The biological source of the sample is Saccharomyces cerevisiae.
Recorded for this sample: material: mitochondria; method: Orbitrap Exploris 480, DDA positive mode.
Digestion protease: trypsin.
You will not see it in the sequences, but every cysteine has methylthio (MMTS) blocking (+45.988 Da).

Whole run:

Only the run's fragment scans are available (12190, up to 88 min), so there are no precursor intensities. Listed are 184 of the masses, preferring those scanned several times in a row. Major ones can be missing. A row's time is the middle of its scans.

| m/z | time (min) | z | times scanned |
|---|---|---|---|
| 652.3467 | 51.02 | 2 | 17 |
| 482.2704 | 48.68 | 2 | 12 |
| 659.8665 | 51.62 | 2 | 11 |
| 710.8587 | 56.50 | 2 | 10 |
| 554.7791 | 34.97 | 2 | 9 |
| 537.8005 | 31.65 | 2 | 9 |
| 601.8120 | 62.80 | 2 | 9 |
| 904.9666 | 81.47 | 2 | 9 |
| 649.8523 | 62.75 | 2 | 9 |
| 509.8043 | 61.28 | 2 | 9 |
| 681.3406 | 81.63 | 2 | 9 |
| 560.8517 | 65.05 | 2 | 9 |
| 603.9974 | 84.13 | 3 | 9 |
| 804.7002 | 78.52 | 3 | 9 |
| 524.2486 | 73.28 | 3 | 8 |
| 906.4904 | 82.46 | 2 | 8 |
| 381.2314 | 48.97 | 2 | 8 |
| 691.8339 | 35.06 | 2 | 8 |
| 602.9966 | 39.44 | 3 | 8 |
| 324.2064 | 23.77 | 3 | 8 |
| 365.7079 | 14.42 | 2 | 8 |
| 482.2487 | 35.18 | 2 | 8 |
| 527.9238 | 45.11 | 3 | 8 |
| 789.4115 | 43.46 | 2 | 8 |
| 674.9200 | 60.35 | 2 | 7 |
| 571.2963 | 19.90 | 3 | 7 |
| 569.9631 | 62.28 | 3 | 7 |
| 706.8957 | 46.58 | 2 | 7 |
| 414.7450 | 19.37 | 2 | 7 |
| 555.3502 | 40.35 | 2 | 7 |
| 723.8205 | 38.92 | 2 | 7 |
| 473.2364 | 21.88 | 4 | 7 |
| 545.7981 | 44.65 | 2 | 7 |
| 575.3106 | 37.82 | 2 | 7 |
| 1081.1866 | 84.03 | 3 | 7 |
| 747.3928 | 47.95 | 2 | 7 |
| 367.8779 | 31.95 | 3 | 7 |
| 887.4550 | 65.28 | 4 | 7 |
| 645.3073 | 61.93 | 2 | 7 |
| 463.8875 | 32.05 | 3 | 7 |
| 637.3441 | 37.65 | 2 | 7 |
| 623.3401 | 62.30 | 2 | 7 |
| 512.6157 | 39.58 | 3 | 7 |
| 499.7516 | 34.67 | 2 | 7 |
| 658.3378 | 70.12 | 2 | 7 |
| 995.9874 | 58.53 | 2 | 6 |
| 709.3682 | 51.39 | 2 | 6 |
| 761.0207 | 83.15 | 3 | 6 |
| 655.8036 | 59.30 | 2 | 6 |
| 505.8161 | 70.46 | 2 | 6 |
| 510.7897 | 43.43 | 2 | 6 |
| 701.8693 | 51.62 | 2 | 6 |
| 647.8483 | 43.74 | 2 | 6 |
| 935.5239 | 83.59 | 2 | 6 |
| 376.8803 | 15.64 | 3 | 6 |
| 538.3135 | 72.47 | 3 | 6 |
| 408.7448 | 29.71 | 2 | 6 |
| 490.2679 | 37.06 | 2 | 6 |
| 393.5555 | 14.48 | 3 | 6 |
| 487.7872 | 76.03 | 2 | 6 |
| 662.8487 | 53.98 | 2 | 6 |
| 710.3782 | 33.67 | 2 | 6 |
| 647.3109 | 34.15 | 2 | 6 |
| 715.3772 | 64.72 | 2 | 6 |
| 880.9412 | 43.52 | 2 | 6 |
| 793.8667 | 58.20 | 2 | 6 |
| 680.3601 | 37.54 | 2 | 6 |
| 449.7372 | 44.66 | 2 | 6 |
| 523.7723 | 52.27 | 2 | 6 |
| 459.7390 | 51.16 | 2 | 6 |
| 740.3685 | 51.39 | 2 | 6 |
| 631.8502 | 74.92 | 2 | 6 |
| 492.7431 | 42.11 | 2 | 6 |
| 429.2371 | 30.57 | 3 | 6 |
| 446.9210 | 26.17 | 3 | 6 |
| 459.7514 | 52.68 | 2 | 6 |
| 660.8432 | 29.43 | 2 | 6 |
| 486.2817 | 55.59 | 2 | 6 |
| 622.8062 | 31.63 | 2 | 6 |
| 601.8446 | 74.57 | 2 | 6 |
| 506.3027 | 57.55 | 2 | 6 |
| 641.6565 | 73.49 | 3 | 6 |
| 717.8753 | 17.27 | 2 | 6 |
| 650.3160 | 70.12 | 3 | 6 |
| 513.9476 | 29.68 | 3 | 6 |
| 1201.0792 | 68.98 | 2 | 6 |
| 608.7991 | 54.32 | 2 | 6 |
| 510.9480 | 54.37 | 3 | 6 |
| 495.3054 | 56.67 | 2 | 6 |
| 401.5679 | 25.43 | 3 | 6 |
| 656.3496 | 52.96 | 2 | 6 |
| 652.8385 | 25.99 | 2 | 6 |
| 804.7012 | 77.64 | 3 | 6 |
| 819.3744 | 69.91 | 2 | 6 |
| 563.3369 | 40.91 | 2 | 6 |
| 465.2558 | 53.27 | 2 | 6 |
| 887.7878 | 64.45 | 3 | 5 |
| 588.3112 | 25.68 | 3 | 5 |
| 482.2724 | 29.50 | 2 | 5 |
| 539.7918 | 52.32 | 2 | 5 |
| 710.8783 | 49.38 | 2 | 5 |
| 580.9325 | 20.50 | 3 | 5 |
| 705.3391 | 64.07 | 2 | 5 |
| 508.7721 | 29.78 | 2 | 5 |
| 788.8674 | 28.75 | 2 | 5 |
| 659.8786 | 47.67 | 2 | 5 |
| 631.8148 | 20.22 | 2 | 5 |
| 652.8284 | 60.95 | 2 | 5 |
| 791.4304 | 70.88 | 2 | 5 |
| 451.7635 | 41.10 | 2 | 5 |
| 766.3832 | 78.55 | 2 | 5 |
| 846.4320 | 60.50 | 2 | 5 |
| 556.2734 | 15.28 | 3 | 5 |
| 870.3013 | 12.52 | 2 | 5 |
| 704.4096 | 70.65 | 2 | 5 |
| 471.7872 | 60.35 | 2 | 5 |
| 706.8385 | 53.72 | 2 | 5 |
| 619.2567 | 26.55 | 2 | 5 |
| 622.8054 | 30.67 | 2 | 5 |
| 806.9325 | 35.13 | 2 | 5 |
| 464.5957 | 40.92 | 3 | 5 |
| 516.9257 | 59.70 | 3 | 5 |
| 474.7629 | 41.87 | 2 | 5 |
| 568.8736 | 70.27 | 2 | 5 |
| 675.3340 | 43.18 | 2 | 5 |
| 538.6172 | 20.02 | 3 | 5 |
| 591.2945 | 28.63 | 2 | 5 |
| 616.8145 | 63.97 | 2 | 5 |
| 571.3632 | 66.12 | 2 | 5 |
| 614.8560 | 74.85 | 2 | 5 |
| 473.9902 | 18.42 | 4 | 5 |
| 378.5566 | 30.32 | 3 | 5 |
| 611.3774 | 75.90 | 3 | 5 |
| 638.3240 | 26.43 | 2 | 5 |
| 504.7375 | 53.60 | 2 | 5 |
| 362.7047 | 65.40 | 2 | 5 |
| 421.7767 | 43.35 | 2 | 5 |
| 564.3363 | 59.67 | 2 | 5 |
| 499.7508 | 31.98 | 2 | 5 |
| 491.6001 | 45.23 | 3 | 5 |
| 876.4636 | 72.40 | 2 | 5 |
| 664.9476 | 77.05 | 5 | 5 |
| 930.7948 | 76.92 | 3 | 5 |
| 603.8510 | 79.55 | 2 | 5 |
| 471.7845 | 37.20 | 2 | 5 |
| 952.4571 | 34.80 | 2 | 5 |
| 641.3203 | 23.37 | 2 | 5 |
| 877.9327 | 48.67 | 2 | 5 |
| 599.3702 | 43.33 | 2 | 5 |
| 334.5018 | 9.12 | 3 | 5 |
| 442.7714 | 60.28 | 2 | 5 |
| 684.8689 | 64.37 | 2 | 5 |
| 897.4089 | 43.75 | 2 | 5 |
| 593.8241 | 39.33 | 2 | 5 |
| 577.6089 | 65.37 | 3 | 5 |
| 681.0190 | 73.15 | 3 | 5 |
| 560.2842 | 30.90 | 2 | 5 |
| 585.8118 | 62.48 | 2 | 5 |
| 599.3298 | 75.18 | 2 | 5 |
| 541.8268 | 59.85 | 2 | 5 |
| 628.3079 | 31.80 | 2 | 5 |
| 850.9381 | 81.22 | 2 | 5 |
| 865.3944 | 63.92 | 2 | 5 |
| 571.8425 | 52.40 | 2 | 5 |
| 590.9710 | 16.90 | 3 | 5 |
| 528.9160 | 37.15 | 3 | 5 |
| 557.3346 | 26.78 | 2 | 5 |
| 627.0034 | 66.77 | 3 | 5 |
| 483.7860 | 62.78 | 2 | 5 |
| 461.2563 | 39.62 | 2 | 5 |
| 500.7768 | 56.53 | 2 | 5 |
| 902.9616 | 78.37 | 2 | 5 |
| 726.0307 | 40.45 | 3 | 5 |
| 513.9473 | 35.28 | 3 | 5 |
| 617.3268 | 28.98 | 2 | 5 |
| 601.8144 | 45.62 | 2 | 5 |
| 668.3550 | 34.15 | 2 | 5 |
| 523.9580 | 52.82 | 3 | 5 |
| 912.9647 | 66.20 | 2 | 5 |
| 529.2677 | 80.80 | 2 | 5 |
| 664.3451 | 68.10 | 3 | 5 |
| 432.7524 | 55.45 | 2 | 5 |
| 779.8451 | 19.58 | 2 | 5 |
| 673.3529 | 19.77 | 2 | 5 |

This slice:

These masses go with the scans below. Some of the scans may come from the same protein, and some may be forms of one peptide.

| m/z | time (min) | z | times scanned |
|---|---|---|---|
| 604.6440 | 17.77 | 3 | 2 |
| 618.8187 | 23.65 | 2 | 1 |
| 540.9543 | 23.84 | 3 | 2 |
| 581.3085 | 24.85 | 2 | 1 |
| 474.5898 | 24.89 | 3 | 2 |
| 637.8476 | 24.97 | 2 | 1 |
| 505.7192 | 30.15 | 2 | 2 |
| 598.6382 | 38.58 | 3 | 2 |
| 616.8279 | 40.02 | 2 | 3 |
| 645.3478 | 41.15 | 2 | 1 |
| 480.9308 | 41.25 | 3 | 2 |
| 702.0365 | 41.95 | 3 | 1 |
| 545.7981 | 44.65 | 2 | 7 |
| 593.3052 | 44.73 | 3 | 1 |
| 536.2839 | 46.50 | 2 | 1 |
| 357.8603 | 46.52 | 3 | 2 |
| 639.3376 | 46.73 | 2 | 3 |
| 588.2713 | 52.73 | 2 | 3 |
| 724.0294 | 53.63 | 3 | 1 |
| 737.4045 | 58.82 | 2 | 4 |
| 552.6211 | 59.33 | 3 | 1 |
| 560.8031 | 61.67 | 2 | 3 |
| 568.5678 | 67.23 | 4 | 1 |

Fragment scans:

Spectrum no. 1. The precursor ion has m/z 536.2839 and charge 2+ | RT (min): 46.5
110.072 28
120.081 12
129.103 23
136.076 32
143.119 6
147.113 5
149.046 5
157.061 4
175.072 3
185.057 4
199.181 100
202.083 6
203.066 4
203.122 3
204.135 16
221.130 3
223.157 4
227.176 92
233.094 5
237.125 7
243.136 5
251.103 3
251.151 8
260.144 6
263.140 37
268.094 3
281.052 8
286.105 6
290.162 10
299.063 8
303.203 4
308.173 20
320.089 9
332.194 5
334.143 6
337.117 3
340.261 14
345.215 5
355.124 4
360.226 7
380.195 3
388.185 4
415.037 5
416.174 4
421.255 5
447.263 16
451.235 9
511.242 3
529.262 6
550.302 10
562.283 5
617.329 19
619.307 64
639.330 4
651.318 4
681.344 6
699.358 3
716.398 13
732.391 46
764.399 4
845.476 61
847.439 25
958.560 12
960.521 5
Best match: GLHLEMKPF, probability 0.99
Protein: NADPH-dependent 1-acyldihydroxyacetone phosphate reductase (AYR1, P40471)
Ion assignments: 263.14 is y2, 110.07 is imm. H, 308.17 is b3, 120.08 is imm. F, 550.30 is b5, 290.16 is b3-H2O, 451.24 is y7++, 143.12 is a2, 681.34 is b6, 421.26 is b4, 651.32 is y5, 764.40 is y6

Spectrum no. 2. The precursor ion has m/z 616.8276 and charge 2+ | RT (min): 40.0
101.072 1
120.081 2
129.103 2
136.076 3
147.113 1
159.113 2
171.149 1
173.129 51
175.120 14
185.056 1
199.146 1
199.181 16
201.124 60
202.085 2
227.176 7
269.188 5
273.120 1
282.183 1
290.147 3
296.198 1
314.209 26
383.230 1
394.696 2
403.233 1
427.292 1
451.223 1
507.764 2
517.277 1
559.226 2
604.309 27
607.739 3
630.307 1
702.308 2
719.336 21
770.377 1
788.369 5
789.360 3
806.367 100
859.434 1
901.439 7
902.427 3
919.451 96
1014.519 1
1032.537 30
Best match: SLILSDSNIDR, probability 0.99
Protein: Atypical kinase COQ8, mitochondrial (COQ8, P27697)
Ion assignments: 806.37 is y7, 919.45 is y8, 201.12 is b2, 173.13 is a2, 1032.54 is y9, 604.31 is y5, 314.21 is b3, 719.34 is y6, 199.18 is int(LI-CO), 175.12 is y1, 227.18 is int(LI), 901.44 is y8-H2O, 902.43 is y8-NH3, 290.15 is y2, 202.09 is int(SN), 507.76 is y9-H2O++, 702.31 is y6-NH3, 1014.52 is y9-H2O, 403.23 is y3, 427.29 is b4, 296.20 is b3-H2O, 273.12 is y2-NH3, 517.28 is y4, 451.22 is y8-H2O++

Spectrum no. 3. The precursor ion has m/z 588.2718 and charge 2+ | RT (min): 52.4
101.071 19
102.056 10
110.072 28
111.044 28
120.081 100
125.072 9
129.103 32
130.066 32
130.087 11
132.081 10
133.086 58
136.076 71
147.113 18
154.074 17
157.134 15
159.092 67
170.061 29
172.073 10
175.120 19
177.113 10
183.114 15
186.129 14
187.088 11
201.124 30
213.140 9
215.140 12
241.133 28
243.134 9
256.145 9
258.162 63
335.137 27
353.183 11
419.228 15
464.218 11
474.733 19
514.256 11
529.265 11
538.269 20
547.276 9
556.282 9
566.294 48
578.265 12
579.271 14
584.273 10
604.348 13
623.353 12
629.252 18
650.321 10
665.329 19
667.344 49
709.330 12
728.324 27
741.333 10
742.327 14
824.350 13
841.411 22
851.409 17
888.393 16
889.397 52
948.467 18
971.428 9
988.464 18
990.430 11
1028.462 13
Best match: NGYLVYACAR, probability 0.90
Protein: NADPH-dependent 1-acyldihydroxyacetone phosphate reductase (AYR1, P40471)
Ion assignments: 136.08 is imm. Y, 728.32 is y6, 335.14 is b3, 841.41 is y7, 175.12 is y1, 629.25 is y5, 579.27 is parent-H2O++, 172.07 is b2

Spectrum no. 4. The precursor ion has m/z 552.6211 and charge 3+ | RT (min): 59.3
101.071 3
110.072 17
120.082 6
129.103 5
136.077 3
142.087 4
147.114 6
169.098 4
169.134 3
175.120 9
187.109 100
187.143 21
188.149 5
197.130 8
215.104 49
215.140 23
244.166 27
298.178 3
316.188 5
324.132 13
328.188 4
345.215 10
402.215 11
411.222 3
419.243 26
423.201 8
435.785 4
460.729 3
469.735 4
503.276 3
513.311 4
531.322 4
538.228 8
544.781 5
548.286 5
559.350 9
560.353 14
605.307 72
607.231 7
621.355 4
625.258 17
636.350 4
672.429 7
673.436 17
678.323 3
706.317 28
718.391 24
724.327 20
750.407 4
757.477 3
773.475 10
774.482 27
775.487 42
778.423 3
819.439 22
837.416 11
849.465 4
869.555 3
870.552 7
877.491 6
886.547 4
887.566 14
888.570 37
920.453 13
Best match: DAHVDSVLTLGEPFR, probability 0.90
Protein: Atypical kinase COQ8, mitochondrial (COQ8, P27697)
Ion assignments: 605.31 is y5, 706.32 is b7-H2O, 419.24 is y3, 718.39 is y6, 819.44 is y7, 724.33 is b7, 110.07 is imm. H, 625.26 is b6, 920.45 is b9-H2O, 324.13 is b3, 837.42 is b8, 402.22 is y3-NH3, 175.12 is y1, 538.23 is b5, 423.20 is b4, 120.08 is imm. F, 548.29 is y4, 469.74 is b9++, 460.73 is b9-H2O++

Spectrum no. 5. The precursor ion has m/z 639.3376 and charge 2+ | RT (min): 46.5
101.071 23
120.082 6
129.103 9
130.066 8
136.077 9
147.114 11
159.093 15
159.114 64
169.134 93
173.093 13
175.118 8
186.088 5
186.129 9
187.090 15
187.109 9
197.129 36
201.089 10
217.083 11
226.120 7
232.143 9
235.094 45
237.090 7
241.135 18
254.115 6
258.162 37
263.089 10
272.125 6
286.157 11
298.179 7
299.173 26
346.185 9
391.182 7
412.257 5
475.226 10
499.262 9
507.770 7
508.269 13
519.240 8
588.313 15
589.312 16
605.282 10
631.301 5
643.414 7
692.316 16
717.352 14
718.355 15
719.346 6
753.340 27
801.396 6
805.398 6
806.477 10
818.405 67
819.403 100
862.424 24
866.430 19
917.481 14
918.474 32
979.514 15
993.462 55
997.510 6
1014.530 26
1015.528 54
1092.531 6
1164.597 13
Best match: IGQLLSFQDEK, probability 0.90
Protein: Atypical kinase COQ8, mitochondrial (COQ8, P27697)
Ion assignments: 753.34 is y6, 299.17 is b3, 101.07 is imm. Q, 866.43 is y7, 979.51 is y8, 1164.60 is y10, 147.11 is y1, 129.10 is y1-H2O, 519.24 is y4, 391.18 is y3, 120.08 is imm. F, 412.26 is b4

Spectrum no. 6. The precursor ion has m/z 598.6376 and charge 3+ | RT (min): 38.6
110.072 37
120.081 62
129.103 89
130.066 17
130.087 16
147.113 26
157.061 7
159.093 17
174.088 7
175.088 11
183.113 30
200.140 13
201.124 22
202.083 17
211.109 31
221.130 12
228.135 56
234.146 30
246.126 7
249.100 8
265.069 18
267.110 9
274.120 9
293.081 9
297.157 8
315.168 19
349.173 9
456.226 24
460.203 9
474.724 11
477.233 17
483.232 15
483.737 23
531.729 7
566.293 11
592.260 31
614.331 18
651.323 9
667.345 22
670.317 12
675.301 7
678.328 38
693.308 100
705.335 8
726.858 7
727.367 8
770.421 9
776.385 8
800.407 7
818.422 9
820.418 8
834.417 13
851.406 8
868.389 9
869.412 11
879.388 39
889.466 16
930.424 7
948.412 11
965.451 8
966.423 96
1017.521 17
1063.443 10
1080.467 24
Best match: LFHYGSLAAGVGM[Oxidation]NAAAK, probability 0.90
Protein: Atypical kinase COQ8, mitochondrial (COQ8, P27697)
Ion assignments: 129.10 is y1-H2O, 120.08 is imm. F, 228.14 is int(AGV), 678.33 is y7, 110.07 is imm. H, 147.11 is y1, 201.12 is y2-NH3, 614.33 is y7-CH4SO, 1017.52 is b10, 130.09 is y1-NH3, 889.47 is b8, 834.42 is y9, 200.14 is y2-H2O, 818.42 is b7, 770.42 is y9-CH4SO, 705.34 is b6, 800.41 is b7-H2O

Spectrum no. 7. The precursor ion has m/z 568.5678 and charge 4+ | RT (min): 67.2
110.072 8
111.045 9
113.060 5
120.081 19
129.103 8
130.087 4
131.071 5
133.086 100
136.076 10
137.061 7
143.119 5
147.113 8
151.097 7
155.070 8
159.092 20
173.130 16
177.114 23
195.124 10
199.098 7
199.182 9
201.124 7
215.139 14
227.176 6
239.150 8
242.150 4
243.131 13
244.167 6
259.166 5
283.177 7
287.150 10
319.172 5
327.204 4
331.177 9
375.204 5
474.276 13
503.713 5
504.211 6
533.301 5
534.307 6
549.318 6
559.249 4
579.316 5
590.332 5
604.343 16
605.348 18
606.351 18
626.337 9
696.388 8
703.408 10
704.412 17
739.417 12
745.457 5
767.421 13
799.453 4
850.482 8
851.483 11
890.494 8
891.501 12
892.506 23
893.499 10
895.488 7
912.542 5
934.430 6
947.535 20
Best match: FDHLLLLSGGTGLPGPLDHAIK, probability 0.60
Protein: Ferric reductase transmembrane component 6 (FRE6, Q12473), if the peptide is right
Ion assignments: 947.54 is y9, 120.08 is imm. F, 474.28 is y9++, 739.42 is b6, 626.34 is b5, 129.10 is y1-H2O, 147.11 is y1, 110.07 is imm. H, 850.48 is y8, 549.32 is y17+++, 130.09 is y1-NH3

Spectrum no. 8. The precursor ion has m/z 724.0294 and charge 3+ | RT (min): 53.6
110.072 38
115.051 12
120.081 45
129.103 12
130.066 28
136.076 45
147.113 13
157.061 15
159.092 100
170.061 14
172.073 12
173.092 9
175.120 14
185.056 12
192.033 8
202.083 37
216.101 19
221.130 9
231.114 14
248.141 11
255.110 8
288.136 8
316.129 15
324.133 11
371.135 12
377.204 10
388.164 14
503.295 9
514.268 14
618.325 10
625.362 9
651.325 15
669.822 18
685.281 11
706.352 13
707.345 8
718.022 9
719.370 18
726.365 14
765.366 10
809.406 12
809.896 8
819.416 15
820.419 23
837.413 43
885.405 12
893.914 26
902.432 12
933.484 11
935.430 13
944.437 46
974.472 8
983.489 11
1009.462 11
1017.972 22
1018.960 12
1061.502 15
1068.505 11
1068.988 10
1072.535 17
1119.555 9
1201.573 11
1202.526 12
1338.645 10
Against scan 4, this peptide measures about 514.22 Da heavier. Recurring here: scan 4's b3 and b8. Shifted by that mass: that scan's y3 to 933.48 (y8 here), y5 to 1119.56 (y10 here).
Best match: DAHVDSVLTLGEPFRGDVDK, probability 0.90
Protein: Atypical kinase COQ8, mitochondrial (COQ8, P27697)
Ion assignments: 120.08 is imm. F, 837.41 is b8, 110.07 is imm. H, 819.42 is b15++, 147.11 is y1, 129.10 is y1-H2O, 324.13 is b3, 933.48 is y8, 718.02 is parent-H2O+++, 1119.56 is y10

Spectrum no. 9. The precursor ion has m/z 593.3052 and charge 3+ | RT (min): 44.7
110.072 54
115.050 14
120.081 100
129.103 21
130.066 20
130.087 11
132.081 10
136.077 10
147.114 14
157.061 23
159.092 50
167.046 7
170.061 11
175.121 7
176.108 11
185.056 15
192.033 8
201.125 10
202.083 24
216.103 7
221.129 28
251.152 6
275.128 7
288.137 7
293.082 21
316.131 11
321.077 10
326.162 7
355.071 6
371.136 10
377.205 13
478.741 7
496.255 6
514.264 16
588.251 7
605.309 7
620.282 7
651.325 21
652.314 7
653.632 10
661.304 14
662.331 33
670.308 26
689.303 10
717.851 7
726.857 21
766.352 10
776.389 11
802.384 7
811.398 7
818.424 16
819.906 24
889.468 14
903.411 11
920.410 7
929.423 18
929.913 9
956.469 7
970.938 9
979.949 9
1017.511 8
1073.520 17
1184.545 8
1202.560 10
Against scan 6, the neutral mass is about 16.00 Da lighter. Recurring here: scan 6's b7, b8, b10 and y1. Shifted by that mass: that scan's y7 to 662.33.
Best match: LFHYGSLAAGVGMNAAAK, probability 0.90
Protein: Atypical kinase COQ8, mitochondrial (COQ8, P27697)
Ion assignments: 120.08 is imm. F, 110.07 is imm. H, 662.33 is y7, 129.10 is y1-H2O, 818.42 is b7, 147.11 is y1, 889.47 is b8, 130.09 is y1-NH3, 201.13 is y2-NH3, 136.08 is imm. Y, 1017.51 is b10, 605.31 is y6, 288.14 is int(VGM)

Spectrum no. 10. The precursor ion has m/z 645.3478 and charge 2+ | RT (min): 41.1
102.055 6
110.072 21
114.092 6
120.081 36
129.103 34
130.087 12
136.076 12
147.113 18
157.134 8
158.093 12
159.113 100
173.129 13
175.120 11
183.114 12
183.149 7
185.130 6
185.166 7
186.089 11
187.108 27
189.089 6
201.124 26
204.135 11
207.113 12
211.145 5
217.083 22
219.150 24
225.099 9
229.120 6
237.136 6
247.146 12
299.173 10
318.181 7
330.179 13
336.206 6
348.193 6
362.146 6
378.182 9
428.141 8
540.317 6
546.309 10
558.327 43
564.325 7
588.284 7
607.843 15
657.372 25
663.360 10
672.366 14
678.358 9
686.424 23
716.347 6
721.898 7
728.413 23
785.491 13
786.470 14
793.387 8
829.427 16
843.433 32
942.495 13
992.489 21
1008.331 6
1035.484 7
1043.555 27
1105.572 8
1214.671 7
Best match: FVTVDAPSLGQR, probability 0.99
Protein: L-lactate dehydrogenase (cytochrome) (CYB2, P00175)
Ion assignments: 120.08 is imm. F, 843.43 is y8, 1043.56 is y10, 657.37 is y6, 219.15 is a2, 728.41 is y7, 330.18 is b3-H2O, 942.50 is y9, 247.15 is b2, 158.09 is y1-NH3, 175.12 is y1, 299.17 is int(LGQ), 348.19 is b3

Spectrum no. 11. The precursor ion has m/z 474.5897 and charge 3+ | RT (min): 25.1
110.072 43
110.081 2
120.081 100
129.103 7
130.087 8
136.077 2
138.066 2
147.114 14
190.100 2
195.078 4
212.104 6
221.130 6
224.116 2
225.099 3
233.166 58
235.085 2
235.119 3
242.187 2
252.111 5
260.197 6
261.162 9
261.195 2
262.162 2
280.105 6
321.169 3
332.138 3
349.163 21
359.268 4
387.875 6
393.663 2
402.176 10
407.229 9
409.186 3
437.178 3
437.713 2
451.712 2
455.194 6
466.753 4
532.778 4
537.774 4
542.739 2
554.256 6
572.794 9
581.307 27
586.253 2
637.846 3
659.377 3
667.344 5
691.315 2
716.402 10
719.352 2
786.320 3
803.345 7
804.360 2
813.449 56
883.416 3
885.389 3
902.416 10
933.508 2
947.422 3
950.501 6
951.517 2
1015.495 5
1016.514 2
Best match: FLPNHPGGQDVIK, probability 0.99
Protein: L-lactate dehydrogenase (cytochrome) (CYB2, P00175)
Ion assignments: 120.08 is imm. F, 233.17 is a2, 813.45 is y8, 110.07 is imm. H, 581.31 is y11++, 349.16 is int(PNH), 147.11 is y1, 716.40 is y7, 261.16 is b2, 407.23 is y8++, 572.79 is y11-NH3++, 130.09 is y1-NH3, 129.10 is y1-H2O, 387.88 is y11+++, 554.26 is int(PGGQDV), 455.19 is int(PGGQD), 212.10 is int(PN), 260.20 is y2, 950.50 is y9, 252.11 is int(NH), 532.78 is y10++, 466.75 is y9-H2O++, 359.27 is y3, 659.38 is y6, 637.85 is y12++, 235.12 is int(HP), 224.12 is int(NH-CO), 242.19 is y2-H2O

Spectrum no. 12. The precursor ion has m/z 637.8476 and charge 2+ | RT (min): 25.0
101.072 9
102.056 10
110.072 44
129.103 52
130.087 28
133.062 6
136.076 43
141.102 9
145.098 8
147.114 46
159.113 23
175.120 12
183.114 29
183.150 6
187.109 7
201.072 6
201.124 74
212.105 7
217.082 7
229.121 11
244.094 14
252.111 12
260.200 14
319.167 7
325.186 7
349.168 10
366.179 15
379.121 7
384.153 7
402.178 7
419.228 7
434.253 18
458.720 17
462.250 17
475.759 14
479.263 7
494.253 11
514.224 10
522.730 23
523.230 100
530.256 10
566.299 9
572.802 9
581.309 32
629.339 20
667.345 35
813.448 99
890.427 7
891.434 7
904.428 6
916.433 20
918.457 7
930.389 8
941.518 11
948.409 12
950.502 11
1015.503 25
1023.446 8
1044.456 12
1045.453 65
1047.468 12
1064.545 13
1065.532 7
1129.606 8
Relative to scan 11, this peptide measures about 147.07 Da lighter. The peaks in common include scan 11's y1, y2, y8, y9 and y11++.
Best match: LPNHPGGQDVIK, probability 0.99
Protein: L-lactate dehydrogenase (cytochrome) (CYB2, P00175)
Ion assignments: 813.45 is y8, 129.10 is y1-H2O, 147.11 is y1, 110.07 is imm. H, 581.31 is y11++, 130.09 is y1-NH3, 1015.50 is b10, 916.43 is b9, 629.34 is parent-NH3++, 434.25 is a4, 462.25 is b4, 458.72 is b9++, 475.76 is y9++, 260.20 is y2, 1064.55 is y10, 950.50 is y9, 572.80 is y11-NH3++, 101.07 is imm. Q, 325.19 is b3, 212.11 is int(PGG), 183.15 is a2

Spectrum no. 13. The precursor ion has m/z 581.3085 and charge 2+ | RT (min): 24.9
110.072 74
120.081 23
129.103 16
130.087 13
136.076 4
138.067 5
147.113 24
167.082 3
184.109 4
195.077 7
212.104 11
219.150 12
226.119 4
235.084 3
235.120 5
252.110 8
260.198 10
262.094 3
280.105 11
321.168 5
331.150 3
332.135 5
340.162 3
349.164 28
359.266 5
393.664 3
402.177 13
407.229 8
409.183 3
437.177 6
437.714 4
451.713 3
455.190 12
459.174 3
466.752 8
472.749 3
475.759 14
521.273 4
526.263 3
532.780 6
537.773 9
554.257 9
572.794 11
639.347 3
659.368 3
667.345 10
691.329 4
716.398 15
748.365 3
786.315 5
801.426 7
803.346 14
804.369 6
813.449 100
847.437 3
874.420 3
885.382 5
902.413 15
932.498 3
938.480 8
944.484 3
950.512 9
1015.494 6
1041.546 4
Against scan 12, the neutral mass is about 113.08 Da lighter. Recurring here: that scan's y1, y2, y8, y9 and y9++. Shifted by that mass, divided by the ion's charge: that scan's b3 to 212.10 (b2 here), b4 to 349.16 (b3 here), b9 to 803.35 (b8 here), b9++ to 402.18 (b8++ here), b10 to 902.41 (b9 here).
Best match: PNHPGGQDVIK, probability 0.90
Protein: L-lactate dehydrogenase (cytochrome) (CYB2, P00175)
Ion assignments: 813.45 is y8, 110.07 is imm. H, 349.16 is b3, 147.11 is y1, 129.10 is y1-H2O, 902.41 is b9, 716.40 is y7, 803.35 is b8, 475.76 is y9++, 130.09 is y1-NH3, 402.18 is b8++, 455.19 is int(PGGQD), 572.79 is parent-NH3++, 212.10 is b2, 260.20 is y2, 554.26 is int(PGGQDV), 950.51 is y9, 466.75 is y9-H2O++, 407.23 is y8++, 252.11 is int(NH), 195.08 is b2-NH3, 1015.49 is b10, 532.78 is y10++, 885.38 is b9-NH3, 332.14 is b3-NH3, 235.12 is int(HP), 321.17 is a3, 359.27 is y3, 786.32 is b8-NH3, 184.11 is a2, 451.71 is b9++, 932.50 is y9-H2O, 340.16 is int(PGGQ), 874.42 is a9, 393.66 is b8-NH3++, 331.15 is b3-H2O

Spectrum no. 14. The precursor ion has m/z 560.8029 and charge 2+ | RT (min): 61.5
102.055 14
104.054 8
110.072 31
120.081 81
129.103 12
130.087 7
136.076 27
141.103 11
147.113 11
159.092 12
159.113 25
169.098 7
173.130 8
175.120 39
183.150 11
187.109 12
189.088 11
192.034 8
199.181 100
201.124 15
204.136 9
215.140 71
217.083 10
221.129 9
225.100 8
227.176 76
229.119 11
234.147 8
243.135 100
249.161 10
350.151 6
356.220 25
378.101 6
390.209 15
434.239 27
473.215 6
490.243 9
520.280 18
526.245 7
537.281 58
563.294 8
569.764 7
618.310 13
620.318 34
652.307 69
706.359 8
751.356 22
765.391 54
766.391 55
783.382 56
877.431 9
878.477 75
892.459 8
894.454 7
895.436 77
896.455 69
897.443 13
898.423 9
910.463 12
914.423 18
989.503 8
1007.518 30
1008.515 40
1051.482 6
Best match: IELLDFGASR, probability 0.99
Protein: Atypical kinase COQ8, mitochondrial (COQ8, P27697)
Ion assignments: 243.14 is b2, 120.08 is imm. F, 878.48 is y8, 215.14 is a2, 652.31 is y6, 537.28 is y5, 765.39 is y7, 175.12 is y1, 1007.52 is y9, 356.22 is b3, 390.21 is y4, 102.06 is imm. E, 989.50 is y9-H2O

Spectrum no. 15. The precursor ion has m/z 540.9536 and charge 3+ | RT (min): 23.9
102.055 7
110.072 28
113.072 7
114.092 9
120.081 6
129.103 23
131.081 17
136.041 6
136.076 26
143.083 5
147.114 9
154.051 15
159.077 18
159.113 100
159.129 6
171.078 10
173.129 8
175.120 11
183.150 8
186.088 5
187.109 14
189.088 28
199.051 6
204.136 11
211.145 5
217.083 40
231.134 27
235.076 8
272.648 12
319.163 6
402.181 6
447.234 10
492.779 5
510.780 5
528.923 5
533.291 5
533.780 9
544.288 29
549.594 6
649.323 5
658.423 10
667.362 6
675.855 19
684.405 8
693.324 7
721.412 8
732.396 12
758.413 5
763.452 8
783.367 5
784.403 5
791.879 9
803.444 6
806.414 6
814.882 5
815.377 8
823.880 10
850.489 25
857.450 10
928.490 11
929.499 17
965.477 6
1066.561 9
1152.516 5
Best match: ASIGQVHAAELPSGQR, probability 0.85
Protein: Atypical kinase COQ8, mitochondrial (COQ8, P27697)
Ion assignments: 544.29 is y5, 110.07 is imm. H, 159.08 is b2, 131.08 is a2, 272.65 is y5++, 928.49 is y9, 175.12 is y1, 857.45 is y8, 447.23 is y4, 102.06 is imm. E

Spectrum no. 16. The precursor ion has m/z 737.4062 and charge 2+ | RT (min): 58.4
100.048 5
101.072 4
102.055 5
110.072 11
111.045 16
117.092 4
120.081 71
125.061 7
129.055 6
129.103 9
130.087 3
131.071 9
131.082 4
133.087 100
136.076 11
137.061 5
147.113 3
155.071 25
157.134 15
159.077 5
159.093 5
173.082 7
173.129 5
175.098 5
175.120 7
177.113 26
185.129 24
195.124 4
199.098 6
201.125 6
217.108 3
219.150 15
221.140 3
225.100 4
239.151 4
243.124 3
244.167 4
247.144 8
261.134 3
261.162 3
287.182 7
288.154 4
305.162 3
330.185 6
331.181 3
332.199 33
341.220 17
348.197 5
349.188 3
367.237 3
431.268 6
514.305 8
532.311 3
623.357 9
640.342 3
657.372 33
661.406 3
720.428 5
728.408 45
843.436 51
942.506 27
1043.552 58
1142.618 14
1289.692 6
Against scan 10, the neutral mass is about 184.12 Da heavier. Shared peaks include scan 10's y1, y6, y7, y8, y9 and y10. Shifted by that mass: that scan's b2 to 431.27 (b4 here), b3 to 532.31 (b5 here).
Best match: ALFVTVDAPSLGQR, probability 0.99
Protein: L-lactate dehydrogenase (cytochrome) (CYB2, P00175)
Ion assignments: 120.08 is imm. F, 1043.55 is y10, 843.44 is y8, 728.41 is y7, 657.37 is y6, 332.20 is b3, 942.51 is y9, 185.13 is b2, 219.15 is int(FV-CO), 157.13 is a2, 1142.62 is y11, 247.14 is int(FV), 514.31 is b5-H2O, 175.12 is y1, 1289.69 is y12, 330.19 is int(FVT-H2O), 431.27 is b4, 201.13 is int(VT), 173.13 is int(VT-CO), 348.20 is int(FVT), 101.07 is imm. Q, 640.34 is y6-NH3, 261.16 is int(LF), 532.31 is b5

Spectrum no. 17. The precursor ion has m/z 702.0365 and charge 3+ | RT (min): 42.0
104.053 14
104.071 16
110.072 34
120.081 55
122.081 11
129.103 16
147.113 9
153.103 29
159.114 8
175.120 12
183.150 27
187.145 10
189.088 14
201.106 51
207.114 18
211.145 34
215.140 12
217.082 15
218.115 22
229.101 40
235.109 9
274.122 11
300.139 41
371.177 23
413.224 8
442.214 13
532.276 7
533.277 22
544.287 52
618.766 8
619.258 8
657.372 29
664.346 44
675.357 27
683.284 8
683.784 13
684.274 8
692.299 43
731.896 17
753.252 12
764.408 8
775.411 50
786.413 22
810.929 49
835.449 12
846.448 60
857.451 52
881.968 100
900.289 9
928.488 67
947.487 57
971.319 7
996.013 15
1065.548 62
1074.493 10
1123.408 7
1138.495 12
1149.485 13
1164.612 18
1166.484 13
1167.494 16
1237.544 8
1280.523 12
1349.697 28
Against scan 15, the neutral mass is about 483.25 Da heavier. Shared peaks include that scan's y1, y5, y8 and y9.
Best match: IPMAAASIGQVHAAELPSGQR, probability 0.99
Protein: Atypical kinase COQ8, mitochondrial (COQ8, P27697)
Ion assignments: 881.97 is y18++, 928.49 is y9, 1065.55 is y10, 846.45 is y17++, 947.49 is y19++, 857.45 is y8, 544.29 is y5, 201.11 is int(PM-CO), 775.41 is y15++, 810.93 is y16++, 664.35 is y20+++, 300.14 is int(PMA), 229.10 is int(PM), 211.15 is b2, 110.07 is imm. H, 657.37 is y6, 1349.70 is y13, 675.36 is y13++, 183.15 is a2, 371.18 is int(PMAA), 786.41 is y7, 533.28 is y10++, 1164.61 is y11, 731.90 is y14++, 996.01 is y20++, 104.05 is imm. M, 442.21 is int(PMAAA), 175.12 is y1, 274.12 is int(MAA), 413.22 is b4

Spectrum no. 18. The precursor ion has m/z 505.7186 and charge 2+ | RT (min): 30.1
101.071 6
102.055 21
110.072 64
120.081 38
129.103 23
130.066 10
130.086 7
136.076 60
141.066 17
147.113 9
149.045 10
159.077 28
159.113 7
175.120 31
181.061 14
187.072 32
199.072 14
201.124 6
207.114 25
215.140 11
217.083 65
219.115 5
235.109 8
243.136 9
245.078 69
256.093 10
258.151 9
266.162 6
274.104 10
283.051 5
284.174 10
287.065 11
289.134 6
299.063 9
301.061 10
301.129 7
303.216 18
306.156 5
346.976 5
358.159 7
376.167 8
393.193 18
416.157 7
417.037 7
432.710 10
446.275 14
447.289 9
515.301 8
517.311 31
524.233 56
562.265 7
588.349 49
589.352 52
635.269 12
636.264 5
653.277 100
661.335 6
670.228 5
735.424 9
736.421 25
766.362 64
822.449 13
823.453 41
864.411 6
Best match: DEIEMSMR, probability 0.99
Protein: L-lactate dehydrogenase (cytochrome) (CYB2, P00175)
Ion assignments: 653.28 is y5, 245.08 is b2, 217.08 is a2, 766.36 is y6, 524.23 is y4, 175.12 is y1, 102.06 is imm. E, 393.19 is y3, 635.27 is y5-H2O, 376.17 is y3-NH3, 358.16 is b3, 289.13 is y2-NH3
Likely interfering peptide: GESFAASIAR, charge 2, m/z 504.76; its peaks: 187.07 is b2, 274.10 is b3, 446.28 is y4, 517.31 is y5, 588.35 is y6, 822.45 is y8

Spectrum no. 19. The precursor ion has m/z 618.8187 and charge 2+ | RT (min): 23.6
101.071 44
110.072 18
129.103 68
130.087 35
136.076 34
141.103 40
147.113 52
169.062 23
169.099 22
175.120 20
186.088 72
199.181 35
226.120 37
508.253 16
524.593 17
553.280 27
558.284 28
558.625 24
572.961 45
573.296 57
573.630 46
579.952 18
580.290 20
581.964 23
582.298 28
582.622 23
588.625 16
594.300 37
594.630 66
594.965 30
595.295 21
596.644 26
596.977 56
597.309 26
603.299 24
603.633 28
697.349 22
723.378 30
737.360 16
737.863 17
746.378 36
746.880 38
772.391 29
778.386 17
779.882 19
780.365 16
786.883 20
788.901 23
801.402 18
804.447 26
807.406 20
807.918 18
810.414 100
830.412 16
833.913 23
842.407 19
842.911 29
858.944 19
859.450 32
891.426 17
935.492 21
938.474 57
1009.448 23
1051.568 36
Best match: GQLQSGLSYQR, probability 0.99
Protein: 3-oxoacyl-[acyl-carrier-protein] reductase (OAR1, P35731)
Ion assignments: 810.41 is y7, 186.09 is b2, 938.47 is y8, 101.07 is imm. Q, 1051.57 is y9, 136.08 is imm. Y, 723.38 is y6, 553.28 is y4, 169.06 is b2-NH3, 175.12 is y1

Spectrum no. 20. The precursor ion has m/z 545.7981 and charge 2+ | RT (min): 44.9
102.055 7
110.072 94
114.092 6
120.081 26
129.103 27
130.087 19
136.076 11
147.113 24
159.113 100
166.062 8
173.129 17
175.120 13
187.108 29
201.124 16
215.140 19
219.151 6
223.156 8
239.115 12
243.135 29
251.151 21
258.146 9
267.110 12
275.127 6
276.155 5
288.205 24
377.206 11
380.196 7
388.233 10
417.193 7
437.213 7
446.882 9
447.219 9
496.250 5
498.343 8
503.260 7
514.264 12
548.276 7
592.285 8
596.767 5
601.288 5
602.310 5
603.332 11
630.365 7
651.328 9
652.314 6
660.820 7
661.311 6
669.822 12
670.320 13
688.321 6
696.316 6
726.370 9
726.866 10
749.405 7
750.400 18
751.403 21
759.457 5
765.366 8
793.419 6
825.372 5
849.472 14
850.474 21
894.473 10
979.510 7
Best match: LEVFVDGGVR, probability 0.90
Protein: L-lactate dehydrogenase (cytochrome) (CYB2, P00175)
Ion assignments: 243.14 is b2, 120.08 is imm. F, 215.14 is a2, 175.12 is y1, 388.23 is y4, 749.41 is y7, 102.06 is imm. E, 503.26 is y5

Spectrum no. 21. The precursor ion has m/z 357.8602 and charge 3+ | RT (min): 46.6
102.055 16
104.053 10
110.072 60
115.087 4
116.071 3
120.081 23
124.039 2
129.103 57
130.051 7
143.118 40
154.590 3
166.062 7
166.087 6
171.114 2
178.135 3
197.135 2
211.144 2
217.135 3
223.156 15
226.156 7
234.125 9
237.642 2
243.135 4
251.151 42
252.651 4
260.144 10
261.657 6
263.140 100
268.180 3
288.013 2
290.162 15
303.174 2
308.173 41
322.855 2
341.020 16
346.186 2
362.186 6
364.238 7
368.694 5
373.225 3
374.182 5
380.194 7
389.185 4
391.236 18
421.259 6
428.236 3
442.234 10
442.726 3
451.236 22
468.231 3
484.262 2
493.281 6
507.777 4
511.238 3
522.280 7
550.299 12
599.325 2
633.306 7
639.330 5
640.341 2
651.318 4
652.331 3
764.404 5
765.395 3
The same neutral mass as scan 1, in a different charge state and at about the same time. The peaks in common include that scan's b3, b4, b5, y2, y5, y6 and y7++.
Best match: GLHLEMKPF, probability 0.99
Protein: NADPH-dependent 1-acyldihydroxyacetone phosphate reductase (AYR1, P40471)
Ion assignments: 263.14 is y2, 110.07 is imm. H, 251.15 is int(LH), 308.17 is b3, 143.12 is a2, 120.08 is imm. F, 451.24 is y7++, 391.24 is y3, 102.06 is imm. E, 223.16 is int(LH-CO), 290.16 is b3-H2O, 550.30 is b5, 260.14 is int(MK), 104.05 is imm. M, 442.23 is y7-H2O++, 522.28 is y4, 364.24 is int(LHL), 633.31 is y5-H2O, 380.19 is int(HLE), 226.16 is int(KP), 166.09 is y1, 421.26 is b4, 362.19 is int(HLE-H2O), 493.28 is int(LHLE), 764.40 is y6, 651.32 is y5, 243.14 is int(LE), 507.78 is y8++, 389.19 is int(EMK), 154.59 is b3++, 373.23 is y3-H2O, 511.24 is int(HLEM), 442.73 is y7-NH3++, 171.11 is b2

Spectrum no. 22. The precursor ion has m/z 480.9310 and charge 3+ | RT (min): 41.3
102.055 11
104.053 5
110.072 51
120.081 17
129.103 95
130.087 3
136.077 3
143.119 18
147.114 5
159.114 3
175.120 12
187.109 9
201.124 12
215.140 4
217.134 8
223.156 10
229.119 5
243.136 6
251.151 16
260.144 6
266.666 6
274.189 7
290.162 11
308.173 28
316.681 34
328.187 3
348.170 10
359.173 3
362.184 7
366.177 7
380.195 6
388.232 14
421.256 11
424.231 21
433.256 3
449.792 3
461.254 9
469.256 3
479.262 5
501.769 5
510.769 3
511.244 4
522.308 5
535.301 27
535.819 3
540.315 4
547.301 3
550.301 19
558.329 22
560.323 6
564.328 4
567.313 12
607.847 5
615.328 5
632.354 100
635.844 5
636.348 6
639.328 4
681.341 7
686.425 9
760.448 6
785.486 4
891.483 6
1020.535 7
Against scan 21, this peptide measures about 369.21 Da heavier. Recurring here: that scan's b3, b4 and b5. Shifted by that mass: that scan's y1 to 535.30 (y4 here), y2 to 632.35 (y5 here), y3 to 760.45 (y6 here), y4 to 891.48 (y7 here), y5 to 1020.54 (y8 here).
Best match: GLHLEMKPFNVR, probability 0.99
Protein: NADPH-dependent 1-acyldihydroxyacetone phosphate reductase (AYR1, P40471)
Ion assignments: 632.35 is y5, 110.07 is imm. H, 316.68 is y5++, 308.17 is b3, 535.30 is y4, 424.23 is y10+++, 550.30 is b5, 143.12 is a2, 120.08 is imm. F, 251.15 is int(LH), 388.23 is y3, 567.31 is y9++, 175.12 is y1, 290.16 is b3-H2O, 102.06 is imm. E, 421.26 is b4, 223.16 is int(LH-CO), 681.34 is b6, 362.18 is int(HLE-H2O), 274.19 is y2, 1020.54 is y8, 760.45 is y6, 891.48 is y7, 380.20 is int(HLE), 260.14 is int(MK), 636.35 is y10++ 13C, 243.14 is int(LE), 635.84 is y10++, 501.77 is y8-H2O++, 522.31 is a5, 615.33 is y5-NH3, 104.05 is imm. M, 215.14 is int(LE-CO), 359.17 is int(PFN), 510.77 is y8++

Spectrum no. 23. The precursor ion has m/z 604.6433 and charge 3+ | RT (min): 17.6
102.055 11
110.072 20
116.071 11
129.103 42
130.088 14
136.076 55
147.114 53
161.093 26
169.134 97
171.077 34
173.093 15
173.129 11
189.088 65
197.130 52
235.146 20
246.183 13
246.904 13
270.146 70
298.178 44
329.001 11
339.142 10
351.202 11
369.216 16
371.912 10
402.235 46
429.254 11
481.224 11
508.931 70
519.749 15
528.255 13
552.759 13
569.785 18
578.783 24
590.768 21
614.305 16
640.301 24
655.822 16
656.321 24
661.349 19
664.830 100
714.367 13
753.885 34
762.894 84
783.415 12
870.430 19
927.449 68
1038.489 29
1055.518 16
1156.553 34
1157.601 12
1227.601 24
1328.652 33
Best match: TSVPVTATQGSGHEDVVK, probability 0.99
Protein: Uncharacterized protein YHR097C (YHR097C, P38809)
Ion assignments: 664.83 is y13++, 169.13 is int(VP-CO), 762.89 is y15++, 270.15 is b3-H2O, 508.93 is y15+++, 927.45 is y9, 189.09 is b2, 147.11 is y1, 197.13 is int(VP), 298.18 is int(PVT), 129.10 is y1-H2O, 753.89 is y15-H2O++, 171.08 is b2-H2O, 1156.55 is y11, 1328.65 is y13, 1038.49 is y10-NH3, 161.09 is a2, 578.78 is y11++, 656.32 is y13-NH3++, 1227.60 is y12, 110.07 is imm. H, 870.43 is y8, 569.79 is y11-H2O++, 655.82 is y13-H2O++, 614.31 is y12++, 369.22 is int(PVTA), 1055.52 is y10, 519.75 is y10-NH3++, 173.09 is int(TA), 130.09 is y1-NH3, 246.18 is y2, 714.37 is y14++, 528.26 is y10++, 783.42 is y7, 173.13 is y3++, 102.06 is imm. E, 339.14 is int(GSGH)

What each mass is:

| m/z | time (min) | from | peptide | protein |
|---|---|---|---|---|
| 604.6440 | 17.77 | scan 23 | TSVPVTATQGSGHEDVVK | YHR097C |
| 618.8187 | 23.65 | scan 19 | GQLQSGLSYQR | OAR1 |
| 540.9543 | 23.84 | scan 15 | ASIGQVHAAELPSGQR | COQ8 |
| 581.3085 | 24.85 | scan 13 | PNHPGGQDVIK | CYB2 |
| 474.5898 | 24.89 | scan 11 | FLPNHPGGQDVIK | CYB2 |
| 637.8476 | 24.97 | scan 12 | LPNHPGGQDVIK | CYB2 |
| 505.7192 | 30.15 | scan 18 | DEIEMSMR | CYB2 |
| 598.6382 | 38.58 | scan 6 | LFHYGSLAAGVGM[Oxidation]NAAAK | COQ8 |
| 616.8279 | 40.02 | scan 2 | SLILSDSNIDR | COQ8 |
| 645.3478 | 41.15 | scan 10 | FVTVDAPSLGQR | CYB2 |
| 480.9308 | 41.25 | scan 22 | GLHLEMKPFNVR | AYR1 |
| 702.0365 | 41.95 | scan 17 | IPMAAASIGQVHAAELPSGQR | COQ8 |
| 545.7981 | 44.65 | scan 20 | LEVFVDGGVR | CYB2 |
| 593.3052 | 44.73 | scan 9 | LFHYGSLAAGVGMNAAAK | COQ8 |
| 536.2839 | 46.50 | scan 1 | GLHLEMKPF | AYR1 |
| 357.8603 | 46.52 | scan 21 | GLHLEMKPF | AYR1 |
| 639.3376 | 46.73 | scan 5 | IGQLLSFQDEK | COQ8 |
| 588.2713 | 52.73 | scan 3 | NGYLVYACAR | AYR1 |
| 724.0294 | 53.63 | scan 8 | DAHVDSVLTLGEPFRGDVDK | COQ8 |
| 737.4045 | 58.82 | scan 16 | ALFVTVDAPSLGQR | CYB2 |
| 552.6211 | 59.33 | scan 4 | DAHVDSVLTLGEPFR | COQ8 |
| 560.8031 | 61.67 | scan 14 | IELLDFGASR | COQ8 |
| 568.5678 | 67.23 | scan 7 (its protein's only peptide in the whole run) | FDHLLLLSGGTGLPGPLDHAIK (uncertain) | FRE6, if the peptide is right (rests on one peptide) |

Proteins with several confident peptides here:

- Scans 1, 3, 21 and 22: 3 peptides of NADPH-dependent 1-acyldihydroxyacetone phosphate reductase (AYR1, P40471). These scans cover residues 32-41 and 170-181 of its 297 residues.
- Scans 2, 4, 5, 6, 8, 9, 14, 15 and 17: 8 peptides of Atypical kinase COQ8, mitochondrial (COQ8, P27697). These scans cover residues 78-95, 110-120, 135-145, 192-212, 361-370 and 415-434 of its 501 residues.
- Scans 10, 11, 12, 13, 16, 18 and 20: 7 peptides of L-lactate dehydrogenase (cytochrome) (CYB2, P00175). These scans cover residues 119-131, 356-369, 484-493 and 536-543 of its 591 residues.